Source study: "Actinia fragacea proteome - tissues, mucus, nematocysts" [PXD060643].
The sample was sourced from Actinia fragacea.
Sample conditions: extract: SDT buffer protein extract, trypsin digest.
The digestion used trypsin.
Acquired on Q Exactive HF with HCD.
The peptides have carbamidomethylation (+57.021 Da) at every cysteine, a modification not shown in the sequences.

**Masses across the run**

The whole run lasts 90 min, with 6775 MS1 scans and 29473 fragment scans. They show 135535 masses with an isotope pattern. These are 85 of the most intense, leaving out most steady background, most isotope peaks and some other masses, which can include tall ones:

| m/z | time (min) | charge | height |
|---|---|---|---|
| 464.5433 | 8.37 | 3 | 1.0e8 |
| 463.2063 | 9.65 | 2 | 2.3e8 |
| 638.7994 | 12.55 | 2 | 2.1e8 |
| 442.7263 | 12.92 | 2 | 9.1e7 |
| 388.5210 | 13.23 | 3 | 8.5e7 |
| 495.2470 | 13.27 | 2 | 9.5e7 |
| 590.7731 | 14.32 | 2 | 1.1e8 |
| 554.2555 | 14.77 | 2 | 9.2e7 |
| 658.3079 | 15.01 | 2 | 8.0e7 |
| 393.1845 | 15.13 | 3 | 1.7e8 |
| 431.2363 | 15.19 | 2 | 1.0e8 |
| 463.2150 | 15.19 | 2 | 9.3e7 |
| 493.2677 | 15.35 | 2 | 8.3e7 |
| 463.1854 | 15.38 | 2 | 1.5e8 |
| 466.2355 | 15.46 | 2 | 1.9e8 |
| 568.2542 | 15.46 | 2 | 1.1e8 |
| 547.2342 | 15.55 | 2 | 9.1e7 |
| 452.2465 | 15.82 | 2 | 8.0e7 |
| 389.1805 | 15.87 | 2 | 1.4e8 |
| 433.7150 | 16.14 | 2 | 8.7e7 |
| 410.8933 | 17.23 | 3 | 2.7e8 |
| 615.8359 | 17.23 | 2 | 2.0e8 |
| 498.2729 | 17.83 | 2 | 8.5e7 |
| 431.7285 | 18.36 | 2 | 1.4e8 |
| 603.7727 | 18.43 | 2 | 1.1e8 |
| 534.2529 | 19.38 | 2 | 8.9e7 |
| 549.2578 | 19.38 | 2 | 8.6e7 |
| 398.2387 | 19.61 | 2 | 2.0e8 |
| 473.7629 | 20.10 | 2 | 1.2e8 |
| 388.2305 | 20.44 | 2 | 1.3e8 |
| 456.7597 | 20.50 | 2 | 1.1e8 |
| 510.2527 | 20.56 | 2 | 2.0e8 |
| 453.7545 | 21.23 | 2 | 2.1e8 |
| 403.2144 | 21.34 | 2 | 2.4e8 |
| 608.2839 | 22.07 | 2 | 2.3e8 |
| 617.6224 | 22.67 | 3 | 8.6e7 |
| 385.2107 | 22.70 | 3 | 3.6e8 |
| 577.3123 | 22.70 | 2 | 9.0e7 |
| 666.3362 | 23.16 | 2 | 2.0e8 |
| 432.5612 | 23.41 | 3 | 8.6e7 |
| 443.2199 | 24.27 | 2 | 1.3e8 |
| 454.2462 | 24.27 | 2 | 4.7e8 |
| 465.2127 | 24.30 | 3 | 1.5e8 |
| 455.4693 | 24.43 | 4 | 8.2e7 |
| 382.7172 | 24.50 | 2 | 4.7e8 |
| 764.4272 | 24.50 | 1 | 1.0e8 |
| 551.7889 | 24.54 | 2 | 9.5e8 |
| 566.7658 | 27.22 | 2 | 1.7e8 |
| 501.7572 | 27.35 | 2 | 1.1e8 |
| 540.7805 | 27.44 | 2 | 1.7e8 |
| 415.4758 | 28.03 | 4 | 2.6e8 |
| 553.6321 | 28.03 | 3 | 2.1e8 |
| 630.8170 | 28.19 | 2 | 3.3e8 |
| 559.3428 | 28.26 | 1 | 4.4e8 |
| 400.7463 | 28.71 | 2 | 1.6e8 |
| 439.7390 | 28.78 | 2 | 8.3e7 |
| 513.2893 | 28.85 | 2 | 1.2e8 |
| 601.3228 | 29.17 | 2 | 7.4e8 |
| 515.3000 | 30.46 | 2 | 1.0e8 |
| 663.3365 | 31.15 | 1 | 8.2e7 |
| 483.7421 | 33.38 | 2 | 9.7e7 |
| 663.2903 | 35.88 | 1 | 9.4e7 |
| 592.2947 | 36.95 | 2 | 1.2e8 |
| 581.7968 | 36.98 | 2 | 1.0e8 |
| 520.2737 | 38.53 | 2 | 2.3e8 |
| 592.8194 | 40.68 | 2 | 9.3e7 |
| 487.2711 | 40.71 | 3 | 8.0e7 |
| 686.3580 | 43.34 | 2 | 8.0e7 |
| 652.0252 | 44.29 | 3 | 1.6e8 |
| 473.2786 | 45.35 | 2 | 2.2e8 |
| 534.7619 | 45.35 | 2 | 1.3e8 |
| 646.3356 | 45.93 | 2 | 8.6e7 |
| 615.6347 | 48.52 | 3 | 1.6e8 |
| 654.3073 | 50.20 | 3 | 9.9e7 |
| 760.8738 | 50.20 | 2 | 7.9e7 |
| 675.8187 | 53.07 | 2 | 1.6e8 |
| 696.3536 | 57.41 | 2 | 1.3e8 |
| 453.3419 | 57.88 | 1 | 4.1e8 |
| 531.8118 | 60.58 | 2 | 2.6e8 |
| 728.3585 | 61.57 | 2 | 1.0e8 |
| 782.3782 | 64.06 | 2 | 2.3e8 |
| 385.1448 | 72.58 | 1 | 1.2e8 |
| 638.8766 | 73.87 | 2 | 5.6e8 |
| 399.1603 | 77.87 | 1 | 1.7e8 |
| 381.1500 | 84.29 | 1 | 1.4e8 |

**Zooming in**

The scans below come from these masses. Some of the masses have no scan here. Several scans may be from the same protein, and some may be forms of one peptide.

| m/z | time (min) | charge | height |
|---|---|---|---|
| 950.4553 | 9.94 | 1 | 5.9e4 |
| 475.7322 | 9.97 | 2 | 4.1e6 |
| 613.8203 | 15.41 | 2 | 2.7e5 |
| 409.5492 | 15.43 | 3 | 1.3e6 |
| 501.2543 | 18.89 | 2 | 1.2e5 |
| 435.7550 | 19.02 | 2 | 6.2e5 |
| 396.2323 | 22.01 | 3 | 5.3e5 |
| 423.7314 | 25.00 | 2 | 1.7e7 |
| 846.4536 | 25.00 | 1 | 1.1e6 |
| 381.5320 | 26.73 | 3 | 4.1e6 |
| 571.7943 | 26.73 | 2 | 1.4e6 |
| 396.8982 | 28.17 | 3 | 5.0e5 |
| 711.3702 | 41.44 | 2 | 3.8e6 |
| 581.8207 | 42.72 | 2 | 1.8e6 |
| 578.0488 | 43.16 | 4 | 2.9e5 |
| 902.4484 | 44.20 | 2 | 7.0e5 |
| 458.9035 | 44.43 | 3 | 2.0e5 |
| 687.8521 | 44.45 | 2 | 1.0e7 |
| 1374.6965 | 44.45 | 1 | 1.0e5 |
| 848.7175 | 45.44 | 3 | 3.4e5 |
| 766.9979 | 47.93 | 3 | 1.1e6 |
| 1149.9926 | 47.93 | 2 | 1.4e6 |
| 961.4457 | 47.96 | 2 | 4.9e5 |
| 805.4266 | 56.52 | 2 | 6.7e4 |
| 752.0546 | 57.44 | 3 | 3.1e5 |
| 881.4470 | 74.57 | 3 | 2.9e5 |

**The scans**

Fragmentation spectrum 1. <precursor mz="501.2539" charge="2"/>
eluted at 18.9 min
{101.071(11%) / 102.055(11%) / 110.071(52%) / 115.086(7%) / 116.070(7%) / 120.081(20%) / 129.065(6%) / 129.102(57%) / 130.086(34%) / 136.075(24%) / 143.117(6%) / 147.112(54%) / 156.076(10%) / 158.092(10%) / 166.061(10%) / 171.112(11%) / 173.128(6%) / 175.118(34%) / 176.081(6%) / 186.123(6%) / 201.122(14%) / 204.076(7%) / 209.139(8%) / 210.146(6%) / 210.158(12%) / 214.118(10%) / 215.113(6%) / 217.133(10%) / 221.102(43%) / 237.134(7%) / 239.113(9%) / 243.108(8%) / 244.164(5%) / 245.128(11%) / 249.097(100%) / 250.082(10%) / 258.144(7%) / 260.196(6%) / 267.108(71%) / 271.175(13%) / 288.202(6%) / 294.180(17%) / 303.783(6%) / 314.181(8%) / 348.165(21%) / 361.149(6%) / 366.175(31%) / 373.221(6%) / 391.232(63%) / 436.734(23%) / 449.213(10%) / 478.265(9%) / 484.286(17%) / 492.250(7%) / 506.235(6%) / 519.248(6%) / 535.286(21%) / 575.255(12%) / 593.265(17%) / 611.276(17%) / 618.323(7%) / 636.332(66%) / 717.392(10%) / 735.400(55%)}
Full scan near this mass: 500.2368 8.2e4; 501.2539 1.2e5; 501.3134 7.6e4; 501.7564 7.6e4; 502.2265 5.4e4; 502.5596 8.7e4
Peptide matches:
1. EHVTGSPFK - 0.99
Protein: Filamin-A-like (LOC116305872, A0A6P8IWE9, Actinia tenebrosa)
Assigned peaks: 147.112 -> y1; 294.180 -> y2; 391.232 -> y3; 478.265 -> y4; 535.286 -> y5; 636.332 -> y6; 735.400 -> y7; 436.734 -> y8++; 267.108 -> b2; 366.175 -> b3; 611.276 -> b6; 129.102 -> y1-H2O; 130.086 -> y1-NH3; 373.221 -> y3-H2O; 618.323 -> y6-H2O; 717.392 -> y7-H2O; 249.097 -> b2-H2O; 348.165 -> b3-H2O; 449.213 -> b4-H2O; 506.235 -> b5-H2O; 593.265 -> b6-H2O; 102.055 -> a1; 239.113 -> a2; 492.250 -> precursor-H2O++; 173.128 -> internal-VT-CO; 201.122 -> internal-VT; 209.139 -> internal-HV-CO; 217.133 -> internal-PF-CO; 237.134 -> internal-HV; 245.128 -> internal-PF; 258.144 -> internal-VTG; 110.071 -> imm(H); 120.081 -> imm(F)

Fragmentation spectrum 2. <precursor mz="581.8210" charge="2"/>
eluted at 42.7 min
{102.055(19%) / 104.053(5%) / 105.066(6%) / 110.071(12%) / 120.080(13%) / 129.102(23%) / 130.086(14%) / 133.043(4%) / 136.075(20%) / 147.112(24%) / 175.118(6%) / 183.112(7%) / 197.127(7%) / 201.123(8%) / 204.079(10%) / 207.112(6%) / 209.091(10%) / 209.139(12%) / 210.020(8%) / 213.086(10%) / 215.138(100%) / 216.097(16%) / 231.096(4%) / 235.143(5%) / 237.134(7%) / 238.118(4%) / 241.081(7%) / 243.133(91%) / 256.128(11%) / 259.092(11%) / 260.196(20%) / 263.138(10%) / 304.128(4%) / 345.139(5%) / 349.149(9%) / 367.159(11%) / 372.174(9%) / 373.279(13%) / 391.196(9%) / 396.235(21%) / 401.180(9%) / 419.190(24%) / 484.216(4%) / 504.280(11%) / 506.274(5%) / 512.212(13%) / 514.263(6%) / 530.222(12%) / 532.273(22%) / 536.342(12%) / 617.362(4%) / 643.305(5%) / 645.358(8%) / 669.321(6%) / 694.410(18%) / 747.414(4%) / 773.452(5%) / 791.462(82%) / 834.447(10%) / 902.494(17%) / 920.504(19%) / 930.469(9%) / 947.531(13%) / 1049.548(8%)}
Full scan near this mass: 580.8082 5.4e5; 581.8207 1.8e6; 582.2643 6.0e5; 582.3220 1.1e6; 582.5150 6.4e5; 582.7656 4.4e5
Peptide matches:
1. LEEPGTYILK - 0.99
Protein: Filamin-A-like (LOC116305872, A0A6P8IWE9, Actinia tenebrosa)
Assigned peaks: 147.112 -> y1; 260.196 -> y2; 373.279 -> y3; 536.342 -> y4; 694.410 -> y6; 791.462 -> y7; 396.235 -> y7++; 920.504 -> y8; 1049.548 -> y9; 243.133 -> b2; 372.174 -> b3; 129.102 -> y1-H2O; 130.086 -> y1-NH3; 773.452 -> y7-H2O; 902.494 -> y8-H2O; 215.138 -> a2; 231.096 -> internal-EE-CO; 238.118 -> internal-PGT-H2O; 241.081 -> internal-EE-H2O; 256.128 -> internal-PGT; 259.092 -> internal-EE; 419.190 -> internal-PGTY; 532.273 -> internal-PGTYI; 645.358 -> internal-PGTYIL; 102.055 -> imm(E); 136.075 -> imm(Y)

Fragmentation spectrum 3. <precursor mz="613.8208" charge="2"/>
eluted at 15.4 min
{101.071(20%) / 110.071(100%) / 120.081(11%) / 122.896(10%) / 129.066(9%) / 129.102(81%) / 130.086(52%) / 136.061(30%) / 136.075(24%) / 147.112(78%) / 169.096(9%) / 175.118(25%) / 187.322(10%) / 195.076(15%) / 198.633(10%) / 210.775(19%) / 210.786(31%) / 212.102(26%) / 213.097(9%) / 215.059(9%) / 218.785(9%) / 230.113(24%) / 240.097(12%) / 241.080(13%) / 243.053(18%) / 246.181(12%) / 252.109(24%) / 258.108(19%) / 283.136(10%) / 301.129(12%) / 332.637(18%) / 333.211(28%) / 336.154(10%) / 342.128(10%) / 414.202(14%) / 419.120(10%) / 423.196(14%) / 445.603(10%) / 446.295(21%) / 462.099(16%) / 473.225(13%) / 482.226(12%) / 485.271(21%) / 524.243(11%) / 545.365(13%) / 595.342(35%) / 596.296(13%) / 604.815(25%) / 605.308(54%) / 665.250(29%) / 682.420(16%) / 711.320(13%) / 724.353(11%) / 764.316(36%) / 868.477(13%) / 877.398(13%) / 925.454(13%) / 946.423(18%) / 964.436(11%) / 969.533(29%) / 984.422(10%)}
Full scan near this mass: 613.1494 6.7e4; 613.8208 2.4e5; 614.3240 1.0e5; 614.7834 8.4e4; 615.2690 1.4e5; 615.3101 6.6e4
Peptide matches:
1. QETGEHVISVK - 0.99
Protein: Filamin-A-like (LOC116305872, A0A6P8IWE9, Actinia tenebrosa)
Assigned peaks: 147.112 -> y1; 246.181 -> y2; 333.211 -> y3; 446.295 -> y4; 545.365 -> y5; 682.420 -> y6; 868.477 -> y8; 969.533 -> y9; 485.271 -> y9++; 258.108 -> b2; 129.102 -> y1-H2O; 130.086 -> y1-NH3; 240.097 -> b2-H2O; 241.080 -> b2-NH3; 342.128 -> b3-NH3; 665.250 -> b6-NH3; 332.637 -> b6-H2O++; 764.316 -> b7-NH3; 877.398 -> b8-NH3; 964.436 -> b9-NH3; 482.226 -> b9-H2O++; 101.071 -> a1; 230.113 -> a2; 604.815 -> precursor-H2O++; 605.308 -> precursor-NH3++; 423.196 -> internal-GEHV; 110.071 -> imm(H)

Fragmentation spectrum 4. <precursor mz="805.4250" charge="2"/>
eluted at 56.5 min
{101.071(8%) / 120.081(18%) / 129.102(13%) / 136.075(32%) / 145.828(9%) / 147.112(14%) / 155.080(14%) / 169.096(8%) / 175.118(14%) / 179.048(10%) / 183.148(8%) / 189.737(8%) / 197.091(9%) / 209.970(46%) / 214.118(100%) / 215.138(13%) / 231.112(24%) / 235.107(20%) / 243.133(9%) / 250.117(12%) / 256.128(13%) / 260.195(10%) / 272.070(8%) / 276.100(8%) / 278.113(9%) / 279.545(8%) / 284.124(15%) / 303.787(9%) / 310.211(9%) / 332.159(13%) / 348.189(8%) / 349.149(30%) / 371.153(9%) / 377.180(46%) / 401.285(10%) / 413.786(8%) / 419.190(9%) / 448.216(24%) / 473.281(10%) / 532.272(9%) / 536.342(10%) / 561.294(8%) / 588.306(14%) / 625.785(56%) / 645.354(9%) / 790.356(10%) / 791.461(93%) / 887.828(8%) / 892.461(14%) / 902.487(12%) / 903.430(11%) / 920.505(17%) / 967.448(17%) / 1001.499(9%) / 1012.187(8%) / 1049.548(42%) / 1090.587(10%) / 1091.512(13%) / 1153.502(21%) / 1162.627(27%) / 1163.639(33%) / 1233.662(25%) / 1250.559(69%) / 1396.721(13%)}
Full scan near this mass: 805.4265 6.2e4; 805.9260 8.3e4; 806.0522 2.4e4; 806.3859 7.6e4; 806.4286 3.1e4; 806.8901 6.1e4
Compared with scan 2, this peptide measures about 447.21 Da heavier. The peaks in common include scan 2's y1, y2, y4, y7, y8 and y9.
Peptide matches:
1. VNYALEEPGTYILK - 0.99
Protein: Filamin-A-like (LOC116305872, A0A6P8IWE9, Actinia tenebrosa)
Assigned peaks: 147.112 -> y1; 260.195 -> y2; 536.342 -> y4; 791.461 -> y7; 920.505 -> y8; 1049.548 -> y9; 1162.627 -> y10; 1233.662 -> y11; 1396.721 -> y12; 214.118 -> b2; 377.180 -> b3; 448.216 -> b4; 561.294 -> b5; 129.102 -> y1-H2O; 902.487 -> y8-H2O; 197.091 -> b2-NH3; 155.080 -> internal-PG; 215.138 -> internal-LE-CO; 235.107 -> internal-YA; 243.133 -> internal-LE; 250.117 -> internal-NY-CO; 256.128 -> internal-PGT; 278.113 -> internal-NY; 284.124 -> internal-EPG; 348.189 -> internal-YAL; 349.149 -> internal-NYA; 419.190 -> internal-PGTY; 532.272 -> internal-PGTYI; 645.354 -> internal-PGTYIL; 136.075 -> imm(Y); 1163.639 -> y10 isotope

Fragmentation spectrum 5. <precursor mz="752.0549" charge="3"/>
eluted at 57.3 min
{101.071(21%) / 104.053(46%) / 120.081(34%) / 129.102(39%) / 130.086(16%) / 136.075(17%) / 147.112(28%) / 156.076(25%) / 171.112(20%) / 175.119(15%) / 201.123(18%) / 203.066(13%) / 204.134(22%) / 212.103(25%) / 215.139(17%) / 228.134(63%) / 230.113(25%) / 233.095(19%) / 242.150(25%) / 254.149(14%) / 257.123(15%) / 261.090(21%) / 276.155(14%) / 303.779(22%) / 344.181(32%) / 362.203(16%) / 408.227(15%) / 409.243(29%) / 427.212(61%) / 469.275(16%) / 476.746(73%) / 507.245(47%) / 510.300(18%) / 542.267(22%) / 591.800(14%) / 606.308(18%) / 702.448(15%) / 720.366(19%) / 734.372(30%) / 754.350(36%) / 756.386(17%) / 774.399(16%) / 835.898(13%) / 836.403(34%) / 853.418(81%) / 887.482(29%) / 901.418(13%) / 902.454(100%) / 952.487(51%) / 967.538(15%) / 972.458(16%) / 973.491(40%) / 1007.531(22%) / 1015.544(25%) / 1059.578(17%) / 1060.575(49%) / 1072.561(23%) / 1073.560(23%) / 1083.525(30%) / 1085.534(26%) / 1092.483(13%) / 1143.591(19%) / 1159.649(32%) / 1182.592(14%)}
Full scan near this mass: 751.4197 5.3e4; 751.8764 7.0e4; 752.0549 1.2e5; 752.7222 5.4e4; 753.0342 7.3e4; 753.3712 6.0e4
Peptide matches:
1. HVEGSPFVVMVVAPESSNAIGK - 0.90
Protein: Filamin-A-like (LOC116305872, A0A6P8IWE9, Actinia tenebrosa)
Assigned peaks: 147.112 -> y1; 204.134 -> y2; 902.454 -> y9; 973.491 -> y10; 1072.561 -> y11; 212.103 -> b4++; 754.350 -> b7; 853.418 -> b8; 427.212 -> b8++; 952.487 -> b9; 476.746 -> b9++; 1083.525 -> b10; 542.267 -> b10++; 1182.592 -> b11; 591.800 -> b11++; 129.102 -> y1-H2O; 130.086 -> y1-NH3; 171.112 -> internal-VA; 242.150 -> internal-AIG; 104.053 -> imm(M); 120.081 -> imm(F); 1073.560 -> y11 isotope

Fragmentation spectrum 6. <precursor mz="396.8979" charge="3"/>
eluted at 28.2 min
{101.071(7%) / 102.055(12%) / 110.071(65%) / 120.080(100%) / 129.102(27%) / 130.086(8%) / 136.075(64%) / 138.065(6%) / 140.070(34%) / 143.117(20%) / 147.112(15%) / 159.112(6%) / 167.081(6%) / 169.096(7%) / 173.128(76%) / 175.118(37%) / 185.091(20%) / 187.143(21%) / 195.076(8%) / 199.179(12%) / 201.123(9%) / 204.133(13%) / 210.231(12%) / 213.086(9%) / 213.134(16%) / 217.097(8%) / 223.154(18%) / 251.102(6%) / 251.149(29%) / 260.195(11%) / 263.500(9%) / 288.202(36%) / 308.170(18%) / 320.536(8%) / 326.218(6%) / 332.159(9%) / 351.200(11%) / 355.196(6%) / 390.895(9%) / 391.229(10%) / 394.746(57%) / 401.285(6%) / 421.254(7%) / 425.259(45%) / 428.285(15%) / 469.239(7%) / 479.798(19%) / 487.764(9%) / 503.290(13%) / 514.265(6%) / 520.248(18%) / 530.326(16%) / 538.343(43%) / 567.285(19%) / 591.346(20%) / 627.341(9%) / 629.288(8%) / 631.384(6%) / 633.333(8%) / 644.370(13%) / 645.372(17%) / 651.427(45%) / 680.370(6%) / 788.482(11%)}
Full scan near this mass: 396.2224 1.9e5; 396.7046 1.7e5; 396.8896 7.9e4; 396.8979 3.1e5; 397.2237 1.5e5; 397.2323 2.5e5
Peptide matches:
1. ETGIHLIHIR - 0.99
Protein: Filamin-A-like (LOC116305872, A0A6P8IWE9, Actinia tenebrosa)
Assigned peaks: 175.118 -> y1; 288.202 -> y2; 425.259 -> y3; 213.134 -> y3++; 538.343 -> y4; 651.427 -> y5; 326.218 -> y5++; 788.482 -> y6; 394.746 -> y6++; 479.798 -> y8++; 530.326 -> y9++; 213.086 -> b2-H2O; 520.248 -> b5-H2O; 633.333 -> b6-H2O; 102.055 -> a1; 390.895 -> precursor-H2O+++; 308.170 -> internal-GIH; 421.254 -> internal-GIHL; 110.071 -> imm(H); 391.229 -> precursor-H2O+++ isotope

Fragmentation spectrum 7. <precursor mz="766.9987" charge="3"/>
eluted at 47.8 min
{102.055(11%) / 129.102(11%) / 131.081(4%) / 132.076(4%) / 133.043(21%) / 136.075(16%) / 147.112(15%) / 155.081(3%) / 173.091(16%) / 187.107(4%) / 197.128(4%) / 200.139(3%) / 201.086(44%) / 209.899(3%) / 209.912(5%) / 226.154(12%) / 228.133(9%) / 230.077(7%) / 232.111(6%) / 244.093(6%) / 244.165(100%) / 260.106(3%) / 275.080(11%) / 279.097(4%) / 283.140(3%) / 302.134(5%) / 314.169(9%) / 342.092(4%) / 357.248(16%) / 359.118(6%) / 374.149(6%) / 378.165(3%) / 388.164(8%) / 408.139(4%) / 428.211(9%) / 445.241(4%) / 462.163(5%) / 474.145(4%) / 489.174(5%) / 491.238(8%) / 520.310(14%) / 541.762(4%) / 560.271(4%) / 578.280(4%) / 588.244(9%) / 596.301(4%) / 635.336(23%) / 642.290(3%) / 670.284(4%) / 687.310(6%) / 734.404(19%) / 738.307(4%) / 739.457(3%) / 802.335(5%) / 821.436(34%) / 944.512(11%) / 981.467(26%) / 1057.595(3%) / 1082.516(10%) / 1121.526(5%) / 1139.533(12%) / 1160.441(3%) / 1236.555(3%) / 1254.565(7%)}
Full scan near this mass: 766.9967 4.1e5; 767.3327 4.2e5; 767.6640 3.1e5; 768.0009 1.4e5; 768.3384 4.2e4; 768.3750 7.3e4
Peptide matches:
1. AEINCVDNEDGTCSVDYLPK - 0.99
Protein: Filamin-A-like (LOC116305872, A0A6P8IWE9, Actinia tenebrosa)
Assigned peaks: 147.112 -> y1; 244.165 -> y2; 357.248 -> y3; 520.310 -> y4; 635.336 -> y5; 734.404 -> y6; 821.436 -> y7; 981.467 -> y8; 491.238 -> y8++; 1082.516 -> y9; 541.762 -> y9++; 1139.533 -> y10; 1254.565 -> y11; 201.086 -> b2; 314.169 -> b3; 428.211 -> b4; 588.244 -> b5; 687.310 -> b6; 802.335 -> b7; 1160.441 -> b10; 129.102 -> y1-H2O; 226.154 -> y2-H2O; 1121.526 -> y10-H2O; 1236.555 -> y11-H2O; 670.284 -> b6-NH3; 173.091 -> a2; 187.107 -> internal-SV; 200.139 -> internal-IN-CO; 228.133 -> internal-IN; 230.077 -> internal-DN; 232.111 -> internal-CV-CO; 244.093 -> internal-NE; 260.106 -> internal-CV; 275.080 -> internal-NC; 279.097 -> internal-DY; 302.134 -> internal-SVD; 359.118 -> internal-DNE; 374.149 -> internal-NCV; 378.165 -> internal-VDY; 388.164 -> internal-INC; 462.163 -> internal-CSVD; 474.145 -> internal-DNED; 489.174 -> internal-NCVD; 102.055 -> imm(E); 133.043 -> imm(C(cam)); 136.075 -> imm(Y)

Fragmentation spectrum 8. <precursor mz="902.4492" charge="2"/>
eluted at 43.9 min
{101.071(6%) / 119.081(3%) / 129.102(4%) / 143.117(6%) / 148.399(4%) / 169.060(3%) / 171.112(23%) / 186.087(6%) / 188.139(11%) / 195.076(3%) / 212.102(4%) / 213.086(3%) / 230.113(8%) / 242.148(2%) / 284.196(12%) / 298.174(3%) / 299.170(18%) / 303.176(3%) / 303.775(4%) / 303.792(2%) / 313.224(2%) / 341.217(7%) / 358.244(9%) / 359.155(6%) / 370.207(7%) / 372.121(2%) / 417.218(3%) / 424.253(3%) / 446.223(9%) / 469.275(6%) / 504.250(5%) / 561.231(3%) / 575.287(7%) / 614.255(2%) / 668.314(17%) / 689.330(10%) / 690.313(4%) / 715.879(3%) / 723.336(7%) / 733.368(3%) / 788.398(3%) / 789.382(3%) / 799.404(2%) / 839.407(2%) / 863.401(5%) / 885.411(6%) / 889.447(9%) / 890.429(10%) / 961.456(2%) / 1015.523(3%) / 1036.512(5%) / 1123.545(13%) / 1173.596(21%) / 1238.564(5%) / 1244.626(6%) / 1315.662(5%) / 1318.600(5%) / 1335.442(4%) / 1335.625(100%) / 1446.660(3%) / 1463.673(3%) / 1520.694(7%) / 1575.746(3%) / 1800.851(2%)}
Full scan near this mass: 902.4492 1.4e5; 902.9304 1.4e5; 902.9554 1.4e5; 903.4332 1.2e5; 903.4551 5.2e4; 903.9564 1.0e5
Peptide matches:
1. AVLGQPN(deam)SFTVNASNAGR - 0.99
Protein: Filamin-A-like (LOC116305872, A0A6P8IWE9, Actinia tenebrosa)
Assigned peaks: 303.176 -> y3; 417.218 -> y4; 504.250 -> y5; 575.287 -> y6; 689.330 -> y7; 788.398 -> y8; 889.447 -> y9; 1036.512 -> y10; 1123.545 -> y11; 1238.564 -> y12; 1335.625 -> y13; 668.314 -> y13++; 1463.673 -> y14; 1520.694 -> y15; 171.112 -> b2; 284.196 -> b3; 341.217 -> b4; 469.275 -> b5; 1318.600 -> y13-NH3; 1446.660 -> y14-NH3; 723.336 -> y14-H2O++; 143.117 -> a2; 313.224 -> a4; 186.087 -> internal-GQ; 213.086 -> internal-PN(deam); 299.170 -> internal-LGQ; 101.071 -> imm(Q)

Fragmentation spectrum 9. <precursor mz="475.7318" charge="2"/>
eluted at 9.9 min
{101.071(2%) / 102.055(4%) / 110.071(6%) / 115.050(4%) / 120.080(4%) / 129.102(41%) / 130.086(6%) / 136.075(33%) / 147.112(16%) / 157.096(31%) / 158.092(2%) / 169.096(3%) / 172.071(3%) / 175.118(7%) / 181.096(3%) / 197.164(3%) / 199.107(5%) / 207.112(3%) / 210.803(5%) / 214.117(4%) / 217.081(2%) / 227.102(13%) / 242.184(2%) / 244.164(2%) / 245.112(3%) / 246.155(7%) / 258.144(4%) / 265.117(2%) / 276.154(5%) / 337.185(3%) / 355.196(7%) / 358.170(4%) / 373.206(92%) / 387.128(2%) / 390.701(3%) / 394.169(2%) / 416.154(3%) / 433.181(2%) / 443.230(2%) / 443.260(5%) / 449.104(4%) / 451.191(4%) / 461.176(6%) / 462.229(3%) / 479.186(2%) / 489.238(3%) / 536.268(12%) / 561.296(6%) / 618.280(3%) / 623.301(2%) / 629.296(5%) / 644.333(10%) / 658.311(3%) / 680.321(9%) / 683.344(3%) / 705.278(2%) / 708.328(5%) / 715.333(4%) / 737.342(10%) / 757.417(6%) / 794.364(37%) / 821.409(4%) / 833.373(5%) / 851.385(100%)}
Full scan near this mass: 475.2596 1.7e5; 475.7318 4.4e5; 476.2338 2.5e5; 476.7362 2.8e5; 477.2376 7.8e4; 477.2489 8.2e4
Peptide matches:
1. VGGGGSYPEK - 0.99
Protein: Filamin-A-like (LOC116305872, A0A6P8IWE9, Actinia tenebrosa)
Assigned peaks: 147.112 -> y1; 276.154 -> y2; 373.206 -> y3; 536.268 -> y4; 623.301 -> y5; 680.321 -> y6; 737.342 -> y7; 794.364 -> y8; 851.385 -> y9; 157.096 -> b2; 214.117 -> b3; 130.086 -> y1-NH3; 258.144 -> y2-H2O; 355.196 -> y3-H2O; 833.373 -> y9-H2O; 129.102 -> a2; 115.050 -> internal-GG; 172.071 -> internal-GGG; 199.107 -> internal-PE-CO; 227.102 -> internal-PE; 102.055 -> imm(E); 136.075 -> imm(Y)

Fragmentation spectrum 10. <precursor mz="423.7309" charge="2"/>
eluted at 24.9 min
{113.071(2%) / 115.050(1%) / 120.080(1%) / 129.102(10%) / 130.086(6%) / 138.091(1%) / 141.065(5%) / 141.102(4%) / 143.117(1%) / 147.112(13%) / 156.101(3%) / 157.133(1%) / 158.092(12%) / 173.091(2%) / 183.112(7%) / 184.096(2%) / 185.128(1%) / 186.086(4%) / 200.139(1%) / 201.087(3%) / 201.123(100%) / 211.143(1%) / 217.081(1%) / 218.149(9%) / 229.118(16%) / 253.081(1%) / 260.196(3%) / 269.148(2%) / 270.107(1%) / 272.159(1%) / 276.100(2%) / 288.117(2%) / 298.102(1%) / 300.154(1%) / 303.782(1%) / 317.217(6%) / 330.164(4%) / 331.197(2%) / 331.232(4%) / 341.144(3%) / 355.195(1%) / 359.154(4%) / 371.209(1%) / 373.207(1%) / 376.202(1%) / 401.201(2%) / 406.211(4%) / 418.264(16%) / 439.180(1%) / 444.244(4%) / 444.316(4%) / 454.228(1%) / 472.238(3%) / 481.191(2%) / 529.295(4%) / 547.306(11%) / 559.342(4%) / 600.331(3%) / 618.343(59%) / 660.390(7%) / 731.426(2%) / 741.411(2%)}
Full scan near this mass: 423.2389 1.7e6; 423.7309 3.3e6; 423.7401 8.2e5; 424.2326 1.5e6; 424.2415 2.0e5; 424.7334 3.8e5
Peptide matches:
1. DLAETGLK - 0.99
Protein: Filamin-A-like (LOC116305872, A0A6P8IWE9, Actinia tenebrosa)
Assigned peaks: 147.112 -> y1; 260.196 -> y2; 317.217 -> y3; 418.264 -> y4; 547.306 -> y5; 618.343 -> y6; 731.426 -> y7; 229.118 -> b2; 300.154 -> b3; 129.102 -> y1-H2O; 130.086 -> y1-NH3; 529.295 -> y5-H2O; 600.331 -> y6-H2O; 201.123 -> a2; 272.159 -> a3; 157.133 -> internal-LA-CO; 173.091 -> internal-AE-CO; 185.128 -> internal-LA; 201.087 -> internal-AE; 270.107 -> internal-ETG-H2O; 288.117 -> internal-ETG; 359.154 -> internal-AETG; 401.201 -> internal-ETGL

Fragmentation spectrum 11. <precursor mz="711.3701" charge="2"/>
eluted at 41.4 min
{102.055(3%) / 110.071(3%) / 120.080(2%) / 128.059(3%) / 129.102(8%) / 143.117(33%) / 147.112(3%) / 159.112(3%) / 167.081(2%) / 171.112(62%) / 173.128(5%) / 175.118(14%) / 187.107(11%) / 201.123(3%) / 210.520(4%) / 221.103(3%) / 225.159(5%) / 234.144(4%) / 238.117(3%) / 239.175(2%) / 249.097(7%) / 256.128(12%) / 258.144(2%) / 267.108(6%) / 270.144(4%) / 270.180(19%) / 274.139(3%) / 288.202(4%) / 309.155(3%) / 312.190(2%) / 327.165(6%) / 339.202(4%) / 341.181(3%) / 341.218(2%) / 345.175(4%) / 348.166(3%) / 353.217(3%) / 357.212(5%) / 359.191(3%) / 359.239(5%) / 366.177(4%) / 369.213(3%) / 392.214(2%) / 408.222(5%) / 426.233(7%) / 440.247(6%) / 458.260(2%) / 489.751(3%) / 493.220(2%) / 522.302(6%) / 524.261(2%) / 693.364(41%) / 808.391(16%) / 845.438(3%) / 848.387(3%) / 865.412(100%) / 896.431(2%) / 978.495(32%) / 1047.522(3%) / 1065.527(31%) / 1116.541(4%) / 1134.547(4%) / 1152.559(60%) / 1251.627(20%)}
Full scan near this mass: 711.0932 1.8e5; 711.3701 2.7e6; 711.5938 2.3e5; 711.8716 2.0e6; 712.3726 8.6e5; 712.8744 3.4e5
Peptide matches:
1. AVVSSLGN(deam)GNYAIR - 0.99
Protein: Filamin-A-like (LOC116305872, A0A6P8IWE9, Actinia tenebrosa)
Assigned peaks: 175.118 -> y1; 288.202 -> y2; 359.239 -> y3; 522.302 -> y4; 693.364 -> y6; 808.391 -> y7; 865.412 -> y8; 978.495 -> y9; 489.751 -> y9++; 1065.527 -> y10; 1152.559 -> y11; 1251.627 -> y12; 171.112 -> b2; 270.180 -> b3; 357.212 -> b4; 1134.547 -> b12; 848.387 -> y8-NH3; 1047.522 -> y10-H2O; 524.261 -> y10-H2O++; 339.202 -> b4-H2O; 426.233 -> b5-H2O; 143.117 -> a2; 159.112 -> internal-VS-CO; 173.128 -> internal-SL-CO; 187.107 -> internal-VS; 201.123 -> internal-SL; 256.128 -> internal-VSS-H2O; 258.144 -> internal-SLG; 274.139 -> internal-VSS; 345.175 -> internal-SSLG

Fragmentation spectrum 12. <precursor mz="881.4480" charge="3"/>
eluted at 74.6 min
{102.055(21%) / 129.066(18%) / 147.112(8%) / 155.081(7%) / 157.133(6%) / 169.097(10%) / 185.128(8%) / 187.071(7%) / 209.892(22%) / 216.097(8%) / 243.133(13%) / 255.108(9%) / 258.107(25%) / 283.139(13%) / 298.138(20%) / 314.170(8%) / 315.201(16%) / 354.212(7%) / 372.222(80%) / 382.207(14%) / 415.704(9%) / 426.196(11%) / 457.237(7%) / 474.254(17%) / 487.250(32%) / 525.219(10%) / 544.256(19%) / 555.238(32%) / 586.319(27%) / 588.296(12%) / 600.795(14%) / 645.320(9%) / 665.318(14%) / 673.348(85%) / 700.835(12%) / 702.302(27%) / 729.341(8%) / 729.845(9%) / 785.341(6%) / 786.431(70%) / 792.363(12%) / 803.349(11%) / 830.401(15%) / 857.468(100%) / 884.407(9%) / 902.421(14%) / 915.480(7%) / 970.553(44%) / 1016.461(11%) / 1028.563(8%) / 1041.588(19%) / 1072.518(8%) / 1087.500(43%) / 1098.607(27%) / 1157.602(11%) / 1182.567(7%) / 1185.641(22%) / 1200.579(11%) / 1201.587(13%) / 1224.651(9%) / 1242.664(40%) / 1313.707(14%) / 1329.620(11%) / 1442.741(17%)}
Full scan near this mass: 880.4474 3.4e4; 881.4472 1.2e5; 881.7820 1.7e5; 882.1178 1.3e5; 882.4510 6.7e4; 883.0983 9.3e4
Peptide matches:
1. AGEPAEFTVNALEAGSGALALSVDGPAK - 0.99
Protein: Filamin-A-like (LOC116305872, A0A6P8IWE9, Actinia tenebrosa)
Assigned peaks: 147.112 -> y1; 315.201 -> y3; 372.222 -> y4; 487.250 -> y5; 586.319 -> y6; 673.348 -> y7; 786.431 -> y8; 857.468 -> y9; 970.553 -> y10; 1041.588 -> y11; 1098.607 -> y12; 1185.641 -> y13; 1242.664 -> y14; 1313.707 -> y15; 1442.741 -> y16; 129.066 -> b2; 258.107 -> b3; 426.196 -> b5; 555.238 -> b6; 702.302 -> b7; 803.349 -> b8; 902.421 -> b9; 1016.461 -> b10; 1087.500 -> b11; 1200.579 -> b12; 1329.620 -> b13; 354.212 -> y4-H2O; 1224.651 -> y14-H2O; 785.341 -> b8-H2O; 884.407 -> b9-H2O; 1182.567 -> b12-H2O; 155.081 -> internal-GP; 157.133 -> internal-AL-CO; 169.097 -> internal-PA; 185.128 -> internal-AL; 187.071 -> internal-GE; 216.097 -> internal-AGS; 243.133 -> internal-LE; 298.138 -> internal-EPA; 314.170 -> internal-ALE; 645.320 -> internal-PAEFTV; 102.055 -> imm(E); 1201.587 -> b12 isotope

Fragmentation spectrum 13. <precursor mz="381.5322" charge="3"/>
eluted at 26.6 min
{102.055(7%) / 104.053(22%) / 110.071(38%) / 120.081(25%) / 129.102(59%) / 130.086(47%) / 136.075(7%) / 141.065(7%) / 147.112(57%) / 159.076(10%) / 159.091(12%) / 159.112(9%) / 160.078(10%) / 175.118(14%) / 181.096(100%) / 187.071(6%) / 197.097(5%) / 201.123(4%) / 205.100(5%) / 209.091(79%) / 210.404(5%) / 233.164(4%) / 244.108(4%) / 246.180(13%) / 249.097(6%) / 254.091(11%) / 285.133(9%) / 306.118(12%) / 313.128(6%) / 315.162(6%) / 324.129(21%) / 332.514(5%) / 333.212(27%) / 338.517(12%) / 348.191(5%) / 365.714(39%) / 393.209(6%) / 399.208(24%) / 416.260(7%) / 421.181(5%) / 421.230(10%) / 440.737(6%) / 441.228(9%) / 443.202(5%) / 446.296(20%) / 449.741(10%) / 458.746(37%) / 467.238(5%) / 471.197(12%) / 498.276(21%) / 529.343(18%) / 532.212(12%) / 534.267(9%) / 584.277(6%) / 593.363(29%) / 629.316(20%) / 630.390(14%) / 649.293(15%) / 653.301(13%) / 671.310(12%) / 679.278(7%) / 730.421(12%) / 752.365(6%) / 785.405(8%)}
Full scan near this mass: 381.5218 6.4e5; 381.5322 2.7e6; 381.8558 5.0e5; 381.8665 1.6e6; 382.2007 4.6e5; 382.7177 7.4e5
Peptide matches:
1. EPGEHFLSVK - 0.99
Protein: Filamin-A-like (LOC116305872, A0A6P8IWE9, Actinia tenebrosa)
Assigned peaks: 147.112 -> y1; 246.180 -> y2; 333.212 -> y3; 446.296 -> y4; 593.363 -> y5; 730.421 -> y6; 365.714 -> y6++; 458.746 -> y8++; 338.517 -> y9+++; 129.102 -> y1-H2O; 130.086 -> y1-NH3; 421.230 -> y7-H2O++; 449.741 -> y8-H2O++; 209.091 -> b2-H2O; 532.212 -> b5-H2O; 679.278 -> b6-H2O; 102.055 -> a1; 159.076 -> internal-GE-CO; 187.071 -> internal-GE; 201.123 -> internal-LS; 285.133 -> internal-HF; 306.118 -> internal-GEH-H2O; 324.129 -> internal-GEH; 348.191 -> internal-FLS; 421.181 -> internal-PGEH; 471.197 -> internal-GEHF; 110.071 -> imm(H); 120.081 -> imm(F)

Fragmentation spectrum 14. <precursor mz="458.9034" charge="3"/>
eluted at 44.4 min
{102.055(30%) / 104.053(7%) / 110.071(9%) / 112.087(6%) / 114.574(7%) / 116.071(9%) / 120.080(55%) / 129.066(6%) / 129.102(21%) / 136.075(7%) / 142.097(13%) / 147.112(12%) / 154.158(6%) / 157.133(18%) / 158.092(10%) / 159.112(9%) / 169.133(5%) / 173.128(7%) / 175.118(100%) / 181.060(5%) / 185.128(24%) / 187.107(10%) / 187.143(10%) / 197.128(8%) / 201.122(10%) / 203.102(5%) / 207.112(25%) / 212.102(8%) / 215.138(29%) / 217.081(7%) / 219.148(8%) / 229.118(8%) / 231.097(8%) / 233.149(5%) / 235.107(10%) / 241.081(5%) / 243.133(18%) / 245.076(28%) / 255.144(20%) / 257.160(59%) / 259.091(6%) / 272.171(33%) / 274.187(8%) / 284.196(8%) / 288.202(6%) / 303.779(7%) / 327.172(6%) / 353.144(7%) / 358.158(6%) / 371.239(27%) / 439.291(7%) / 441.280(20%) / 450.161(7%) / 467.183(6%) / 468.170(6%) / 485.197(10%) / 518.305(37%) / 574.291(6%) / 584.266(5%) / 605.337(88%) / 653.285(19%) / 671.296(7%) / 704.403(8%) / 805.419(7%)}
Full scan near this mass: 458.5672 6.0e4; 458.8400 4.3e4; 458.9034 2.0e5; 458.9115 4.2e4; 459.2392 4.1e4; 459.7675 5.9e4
Peptide matches:
1. NPDGTVSVSFVPR - 0.99
Protein: Filamin-A-like (LOC116305872, A0A6P8IWE9, Actinia tenebrosa)
Assigned peaks: 175.118 -> y1; 272.171 -> y2; 371.239 -> y3; 518.305 -> y4; 605.337 -> y5; 704.403 -> y6; 212.102 -> b2; 485.197 -> b5; 584.266 -> b6; 671.296 -> b7; 158.092 -> y1-NH3; 255.144 -> y2-NH3; 467.183 -> b5-H2O; 468.170 -> b5-NH3; 653.285 -> b7-H2O; 159.112 -> internal-VS-CO; 169.133 -> internal-VP-CO; 173.128 -> internal-TV-CO; 187.107 -> internal-VS; 197.128 -> internal-VP; 201.122 -> internal-TV; 207.112 -> internal-SF-CO; 235.107 -> internal-SF; 112.087 -> imm(R-NH3); 120.080 -> imm(F)

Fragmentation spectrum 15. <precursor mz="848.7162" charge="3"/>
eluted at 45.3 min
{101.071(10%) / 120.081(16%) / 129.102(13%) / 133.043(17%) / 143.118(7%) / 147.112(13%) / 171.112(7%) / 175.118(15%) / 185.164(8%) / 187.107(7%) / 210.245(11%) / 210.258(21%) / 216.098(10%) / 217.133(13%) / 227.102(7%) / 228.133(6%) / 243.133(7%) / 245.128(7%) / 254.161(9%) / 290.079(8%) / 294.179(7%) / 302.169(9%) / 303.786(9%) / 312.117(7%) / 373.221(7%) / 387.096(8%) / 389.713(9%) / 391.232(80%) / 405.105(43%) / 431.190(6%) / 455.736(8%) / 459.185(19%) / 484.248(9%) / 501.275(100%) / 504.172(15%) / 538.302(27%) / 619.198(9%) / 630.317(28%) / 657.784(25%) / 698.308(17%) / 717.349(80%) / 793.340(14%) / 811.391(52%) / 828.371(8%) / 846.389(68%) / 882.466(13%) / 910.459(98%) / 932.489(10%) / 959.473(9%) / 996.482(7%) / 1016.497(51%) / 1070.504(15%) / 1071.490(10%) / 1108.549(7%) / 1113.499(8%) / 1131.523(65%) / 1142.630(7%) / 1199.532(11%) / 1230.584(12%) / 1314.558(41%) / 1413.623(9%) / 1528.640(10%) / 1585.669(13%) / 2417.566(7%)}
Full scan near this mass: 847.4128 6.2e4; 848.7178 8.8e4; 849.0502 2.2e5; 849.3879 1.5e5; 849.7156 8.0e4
Peptide matches:
1. RPGEEEIVCEDVDGLESEPTQR - 0.99
Protein: Filamin-A-like (LOC116305872, A0A6P8IWE9, Actinia tenebrosa)
Assigned peaks: 175.118 -> y1; 501.275 -> y4; 630.317 -> y5; 717.349 -> y6; 846.389 -> y7; 959.473 -> y8; 1016.497 -> y9; 1131.523 -> y10; 1230.584 -> y11; 254.161 -> b2; 698.308 -> b6; 811.391 -> b7; 910.459 -> b8; 455.736 -> b8++; 1199.532 -> b10; 1314.558 -> b11; 657.784 -> b11++; 1413.623 -> b12; 1528.640 -> b13; 1585.669 -> b14; 793.340 -> b14++; 484.248 -> y4-NH3; 882.466 -> a8; 143.118 -> internal-GL-CO; 171.112 -> internal-GL; 227.102 -> internal-EP; 243.133 -> internal-EI; 290.079 -> internal-CE; 387.096 -> internal-CED-H2O; 405.105 -> internal-CED; 504.172 -> internal-VCED; 101.071 -> imm(Q); 133.043 -> imm(C(cam))

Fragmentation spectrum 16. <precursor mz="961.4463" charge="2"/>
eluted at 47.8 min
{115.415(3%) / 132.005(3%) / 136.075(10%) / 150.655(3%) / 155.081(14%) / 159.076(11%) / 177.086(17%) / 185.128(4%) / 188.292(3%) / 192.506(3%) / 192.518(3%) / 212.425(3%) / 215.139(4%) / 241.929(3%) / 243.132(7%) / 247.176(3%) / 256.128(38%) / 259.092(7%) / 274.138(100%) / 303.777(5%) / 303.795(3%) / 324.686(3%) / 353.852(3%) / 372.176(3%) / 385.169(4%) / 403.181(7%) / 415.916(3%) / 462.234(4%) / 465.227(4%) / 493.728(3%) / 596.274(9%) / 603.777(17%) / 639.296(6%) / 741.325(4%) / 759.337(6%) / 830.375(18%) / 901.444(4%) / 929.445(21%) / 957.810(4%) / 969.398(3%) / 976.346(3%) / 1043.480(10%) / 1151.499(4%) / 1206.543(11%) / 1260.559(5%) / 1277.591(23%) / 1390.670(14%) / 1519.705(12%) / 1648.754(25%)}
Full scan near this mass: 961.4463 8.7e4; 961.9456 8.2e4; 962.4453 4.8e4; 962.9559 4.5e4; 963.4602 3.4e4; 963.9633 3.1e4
Peptide matches:
1. HTGSNVYAVNYALEEPGT - 0.99
Protein: Filamin-A-like (LOC116305872, A0A6P8IWE9, Actinia tenebrosa)
Assigned peaks: 177.086 -> y2; 274.138 -> y3; 403.181 -> y4; 596.274 -> b6; 759.337 -> b7; 830.375 -> b8; 929.445 -> b9; 465.227 -> b9++; 1043.480 -> b10; 1206.543 -> b11; 603.777 -> b11++; 1277.591 -> b12; 639.296 -> b12++; 1390.670 -> b13; 1519.705 -> b14; 1648.754 -> b15; 159.076 -> y2-H2O; 256.128 -> y3-H2O; 385.169 -> y4-H2O; 741.325 -> b7-H2O; 1260.559 -> b12-NH3; 901.444 -> a9; 155.081 -> internal-PG; 185.128 -> internal-AL; 215.139 -> internal-LE-CO; 243.132 -> internal-LE; 259.092 -> internal-EE; 372.176 -> internal-LEE; 462.234 -> internal-NYAL; 136.075 -> imm(Y)

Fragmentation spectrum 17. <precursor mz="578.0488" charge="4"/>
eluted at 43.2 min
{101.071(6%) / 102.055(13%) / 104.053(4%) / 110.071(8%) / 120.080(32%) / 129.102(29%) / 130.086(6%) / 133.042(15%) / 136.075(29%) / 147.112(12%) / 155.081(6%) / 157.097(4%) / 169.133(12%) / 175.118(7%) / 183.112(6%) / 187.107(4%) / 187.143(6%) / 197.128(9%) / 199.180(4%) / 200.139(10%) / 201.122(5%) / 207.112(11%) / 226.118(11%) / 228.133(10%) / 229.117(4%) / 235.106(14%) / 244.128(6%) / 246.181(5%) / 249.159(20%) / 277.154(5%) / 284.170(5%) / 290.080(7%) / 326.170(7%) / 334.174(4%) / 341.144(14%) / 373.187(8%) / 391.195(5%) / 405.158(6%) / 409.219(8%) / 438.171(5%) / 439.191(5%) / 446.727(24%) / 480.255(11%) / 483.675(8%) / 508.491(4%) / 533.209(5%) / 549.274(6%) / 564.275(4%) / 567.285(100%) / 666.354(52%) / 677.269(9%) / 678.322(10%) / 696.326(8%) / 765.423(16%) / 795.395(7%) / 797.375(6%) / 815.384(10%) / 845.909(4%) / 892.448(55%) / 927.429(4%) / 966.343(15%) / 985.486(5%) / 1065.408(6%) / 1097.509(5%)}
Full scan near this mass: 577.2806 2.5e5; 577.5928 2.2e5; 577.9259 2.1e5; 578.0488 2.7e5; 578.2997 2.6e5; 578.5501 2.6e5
Peptide matches:
1. LNEKDNTLGVSFVPVEPGEHK - 0.99
Protein: Filamin-A-like (LOC116305872, A0A6P8IWE9, Actinia tenebrosa)
Assigned peaks: 147.112 -> y1; 284.170 -> y2; 207.112 -> y3++; 567.285 -> y5; 696.326 -> y6; 795.395 -> y7; 892.448 -> y8; 446.727 -> y8++; 228.133 -> b2; 815.384 -> b7; 985.486 -> b9; 129.102 -> y1-H2O; 130.086 -> y1-NH3; 549.274 -> y5-H2O; 678.322 -> y6-H2O; 797.375 -> b7-H2O; 200.139 -> a2; 155.081 -> internal-PG; 157.097 -> internal-GV; 169.133 -> internal-VP-CO; 187.107 -> internal-VS; 197.128 -> internal-VP; 201.122 -> internal-VE-CO; 229.117 -> internal-VE; 235.106 -> internal-SF; 244.128 -> internal-KD; 326.170 -> internal-PVE; 334.174 -> internal-VSF; 391.195 -> internal-GVSF; 102.055 -> imm(E); 110.071 -> imm(H); 120.080 -> imm(F)
Another precursor seems to contribute: CKDCLCEVVSAYAR, charge 3, m/z 577.59; its peaks: 175.118 -> y1; 409.219 -> y3; 480.255 -> y4; 666.354 -> y6; 677.269 -> b5; 765.423 -> y7; 966.343 -> b7; 1065.408 -> b8

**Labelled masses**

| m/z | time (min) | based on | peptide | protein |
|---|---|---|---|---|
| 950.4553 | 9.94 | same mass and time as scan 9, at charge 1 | VGGGGSYPEK | Filamin-A-like (A0A6P8IWE9) |
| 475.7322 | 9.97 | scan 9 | VGGGGSYPEK | Filamin-A-like (A0A6P8IWE9) |
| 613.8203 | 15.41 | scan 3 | QETGEHVISVK | Filamin-A-like (A0A6P8IWE9) |
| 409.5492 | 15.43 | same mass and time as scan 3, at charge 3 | QETGEHVISVK | Filamin-A-like (A0A6P8IWE9) |
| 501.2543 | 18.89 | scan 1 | EHVTGSPFK | Filamin-A-like (A0A6P8IWE9) |
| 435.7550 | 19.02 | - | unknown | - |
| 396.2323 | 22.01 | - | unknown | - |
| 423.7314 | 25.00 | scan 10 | DLAETGLK | Filamin-A-like (A0A6P8IWE9) |
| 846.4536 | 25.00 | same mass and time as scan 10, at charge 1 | DLAETGLK | Filamin-A-like (A0A6P8IWE9) |
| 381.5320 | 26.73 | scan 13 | EPGEHFLSVK | Filamin-A-like (A0A6P8IWE9) |
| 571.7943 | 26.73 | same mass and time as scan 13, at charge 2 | EPGEHFLSVK | Filamin-A-like (A0A6P8IWE9) |
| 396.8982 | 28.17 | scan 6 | ETGIHLIHIR | Filamin-A-like (A0A6P8IWE9) |
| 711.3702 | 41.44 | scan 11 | AVVSSLGN(deam)GNYAIR | Filamin-A-like (A0A6P8IWE9) |
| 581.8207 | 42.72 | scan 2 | LEEPGTYILK | Filamin-A-like (A0A6P8IWE9) |
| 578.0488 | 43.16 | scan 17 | LNEKDNTLGVSFVPVEPGEHK | Filamin-A-like (A0A6P8IWE9) |
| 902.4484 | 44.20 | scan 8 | AVLGQPN(deam)SFTVNASNAGR | Filamin-A-like (A0A6P8IWE9) |
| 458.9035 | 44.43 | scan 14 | NPDGTVSVSFVPR | Filamin-A-like (A0A6P8IWE9) |
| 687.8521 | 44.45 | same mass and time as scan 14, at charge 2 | NPDGTVSVSFVPR | Filamin-A-like (A0A6P8IWE9) |
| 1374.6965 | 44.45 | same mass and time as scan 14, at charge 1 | NPDGTVSVSFVPR | Filamin-A-like (A0A6P8IWE9) |
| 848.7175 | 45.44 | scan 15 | RPGEEEIVCEDVDGLESEPTQR | Filamin-A-like (A0A6P8IWE9) |
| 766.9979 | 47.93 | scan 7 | AEINCVDNEDGTCSVDYLPK | Filamin-A-like (A0A6P8IWE9) |
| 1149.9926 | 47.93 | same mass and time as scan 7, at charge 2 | AEINCVDNEDGTCSVDYLPK | Filamin-A-like (A0A6P8IWE9) |
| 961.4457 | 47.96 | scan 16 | HTGSNVYAVNYALEEPGT | Filamin-A-like (A0A6P8IWE9) |
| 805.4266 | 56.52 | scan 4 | VNYALEEPGTYILK | Filamin-A-like (A0A6P8IWE9) |
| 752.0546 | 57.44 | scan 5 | HVEGSPFVVMVVAPESSNAIGK | Filamin-A-like (A0A6P8IWE9) |
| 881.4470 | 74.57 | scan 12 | AGEPAEFTVNALEAGSGALALSVDGPAK | Filamin-A-like (A0A6P8IWE9) |

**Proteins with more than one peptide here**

- Scans 1, 2, 3, 4, 5, 6, 7, 8, 9, 10, 11, 12, 13, 14, 15, 16 and 17: 17 peptides of Filamin-A-like (LOC116305872, A0A6P8IWE9, Actinia tenebrosa). These scans cover residues 1846-1868, 1948-1957, 2114-2134, 2214-2224, 2229-2250, 2378-2397, 2411-2419, 2424-2445, 2644-2651, 2683-2696, 2725-2734, 2747-2774, 2847-2864 and 2885-2906 of its 2923 residues.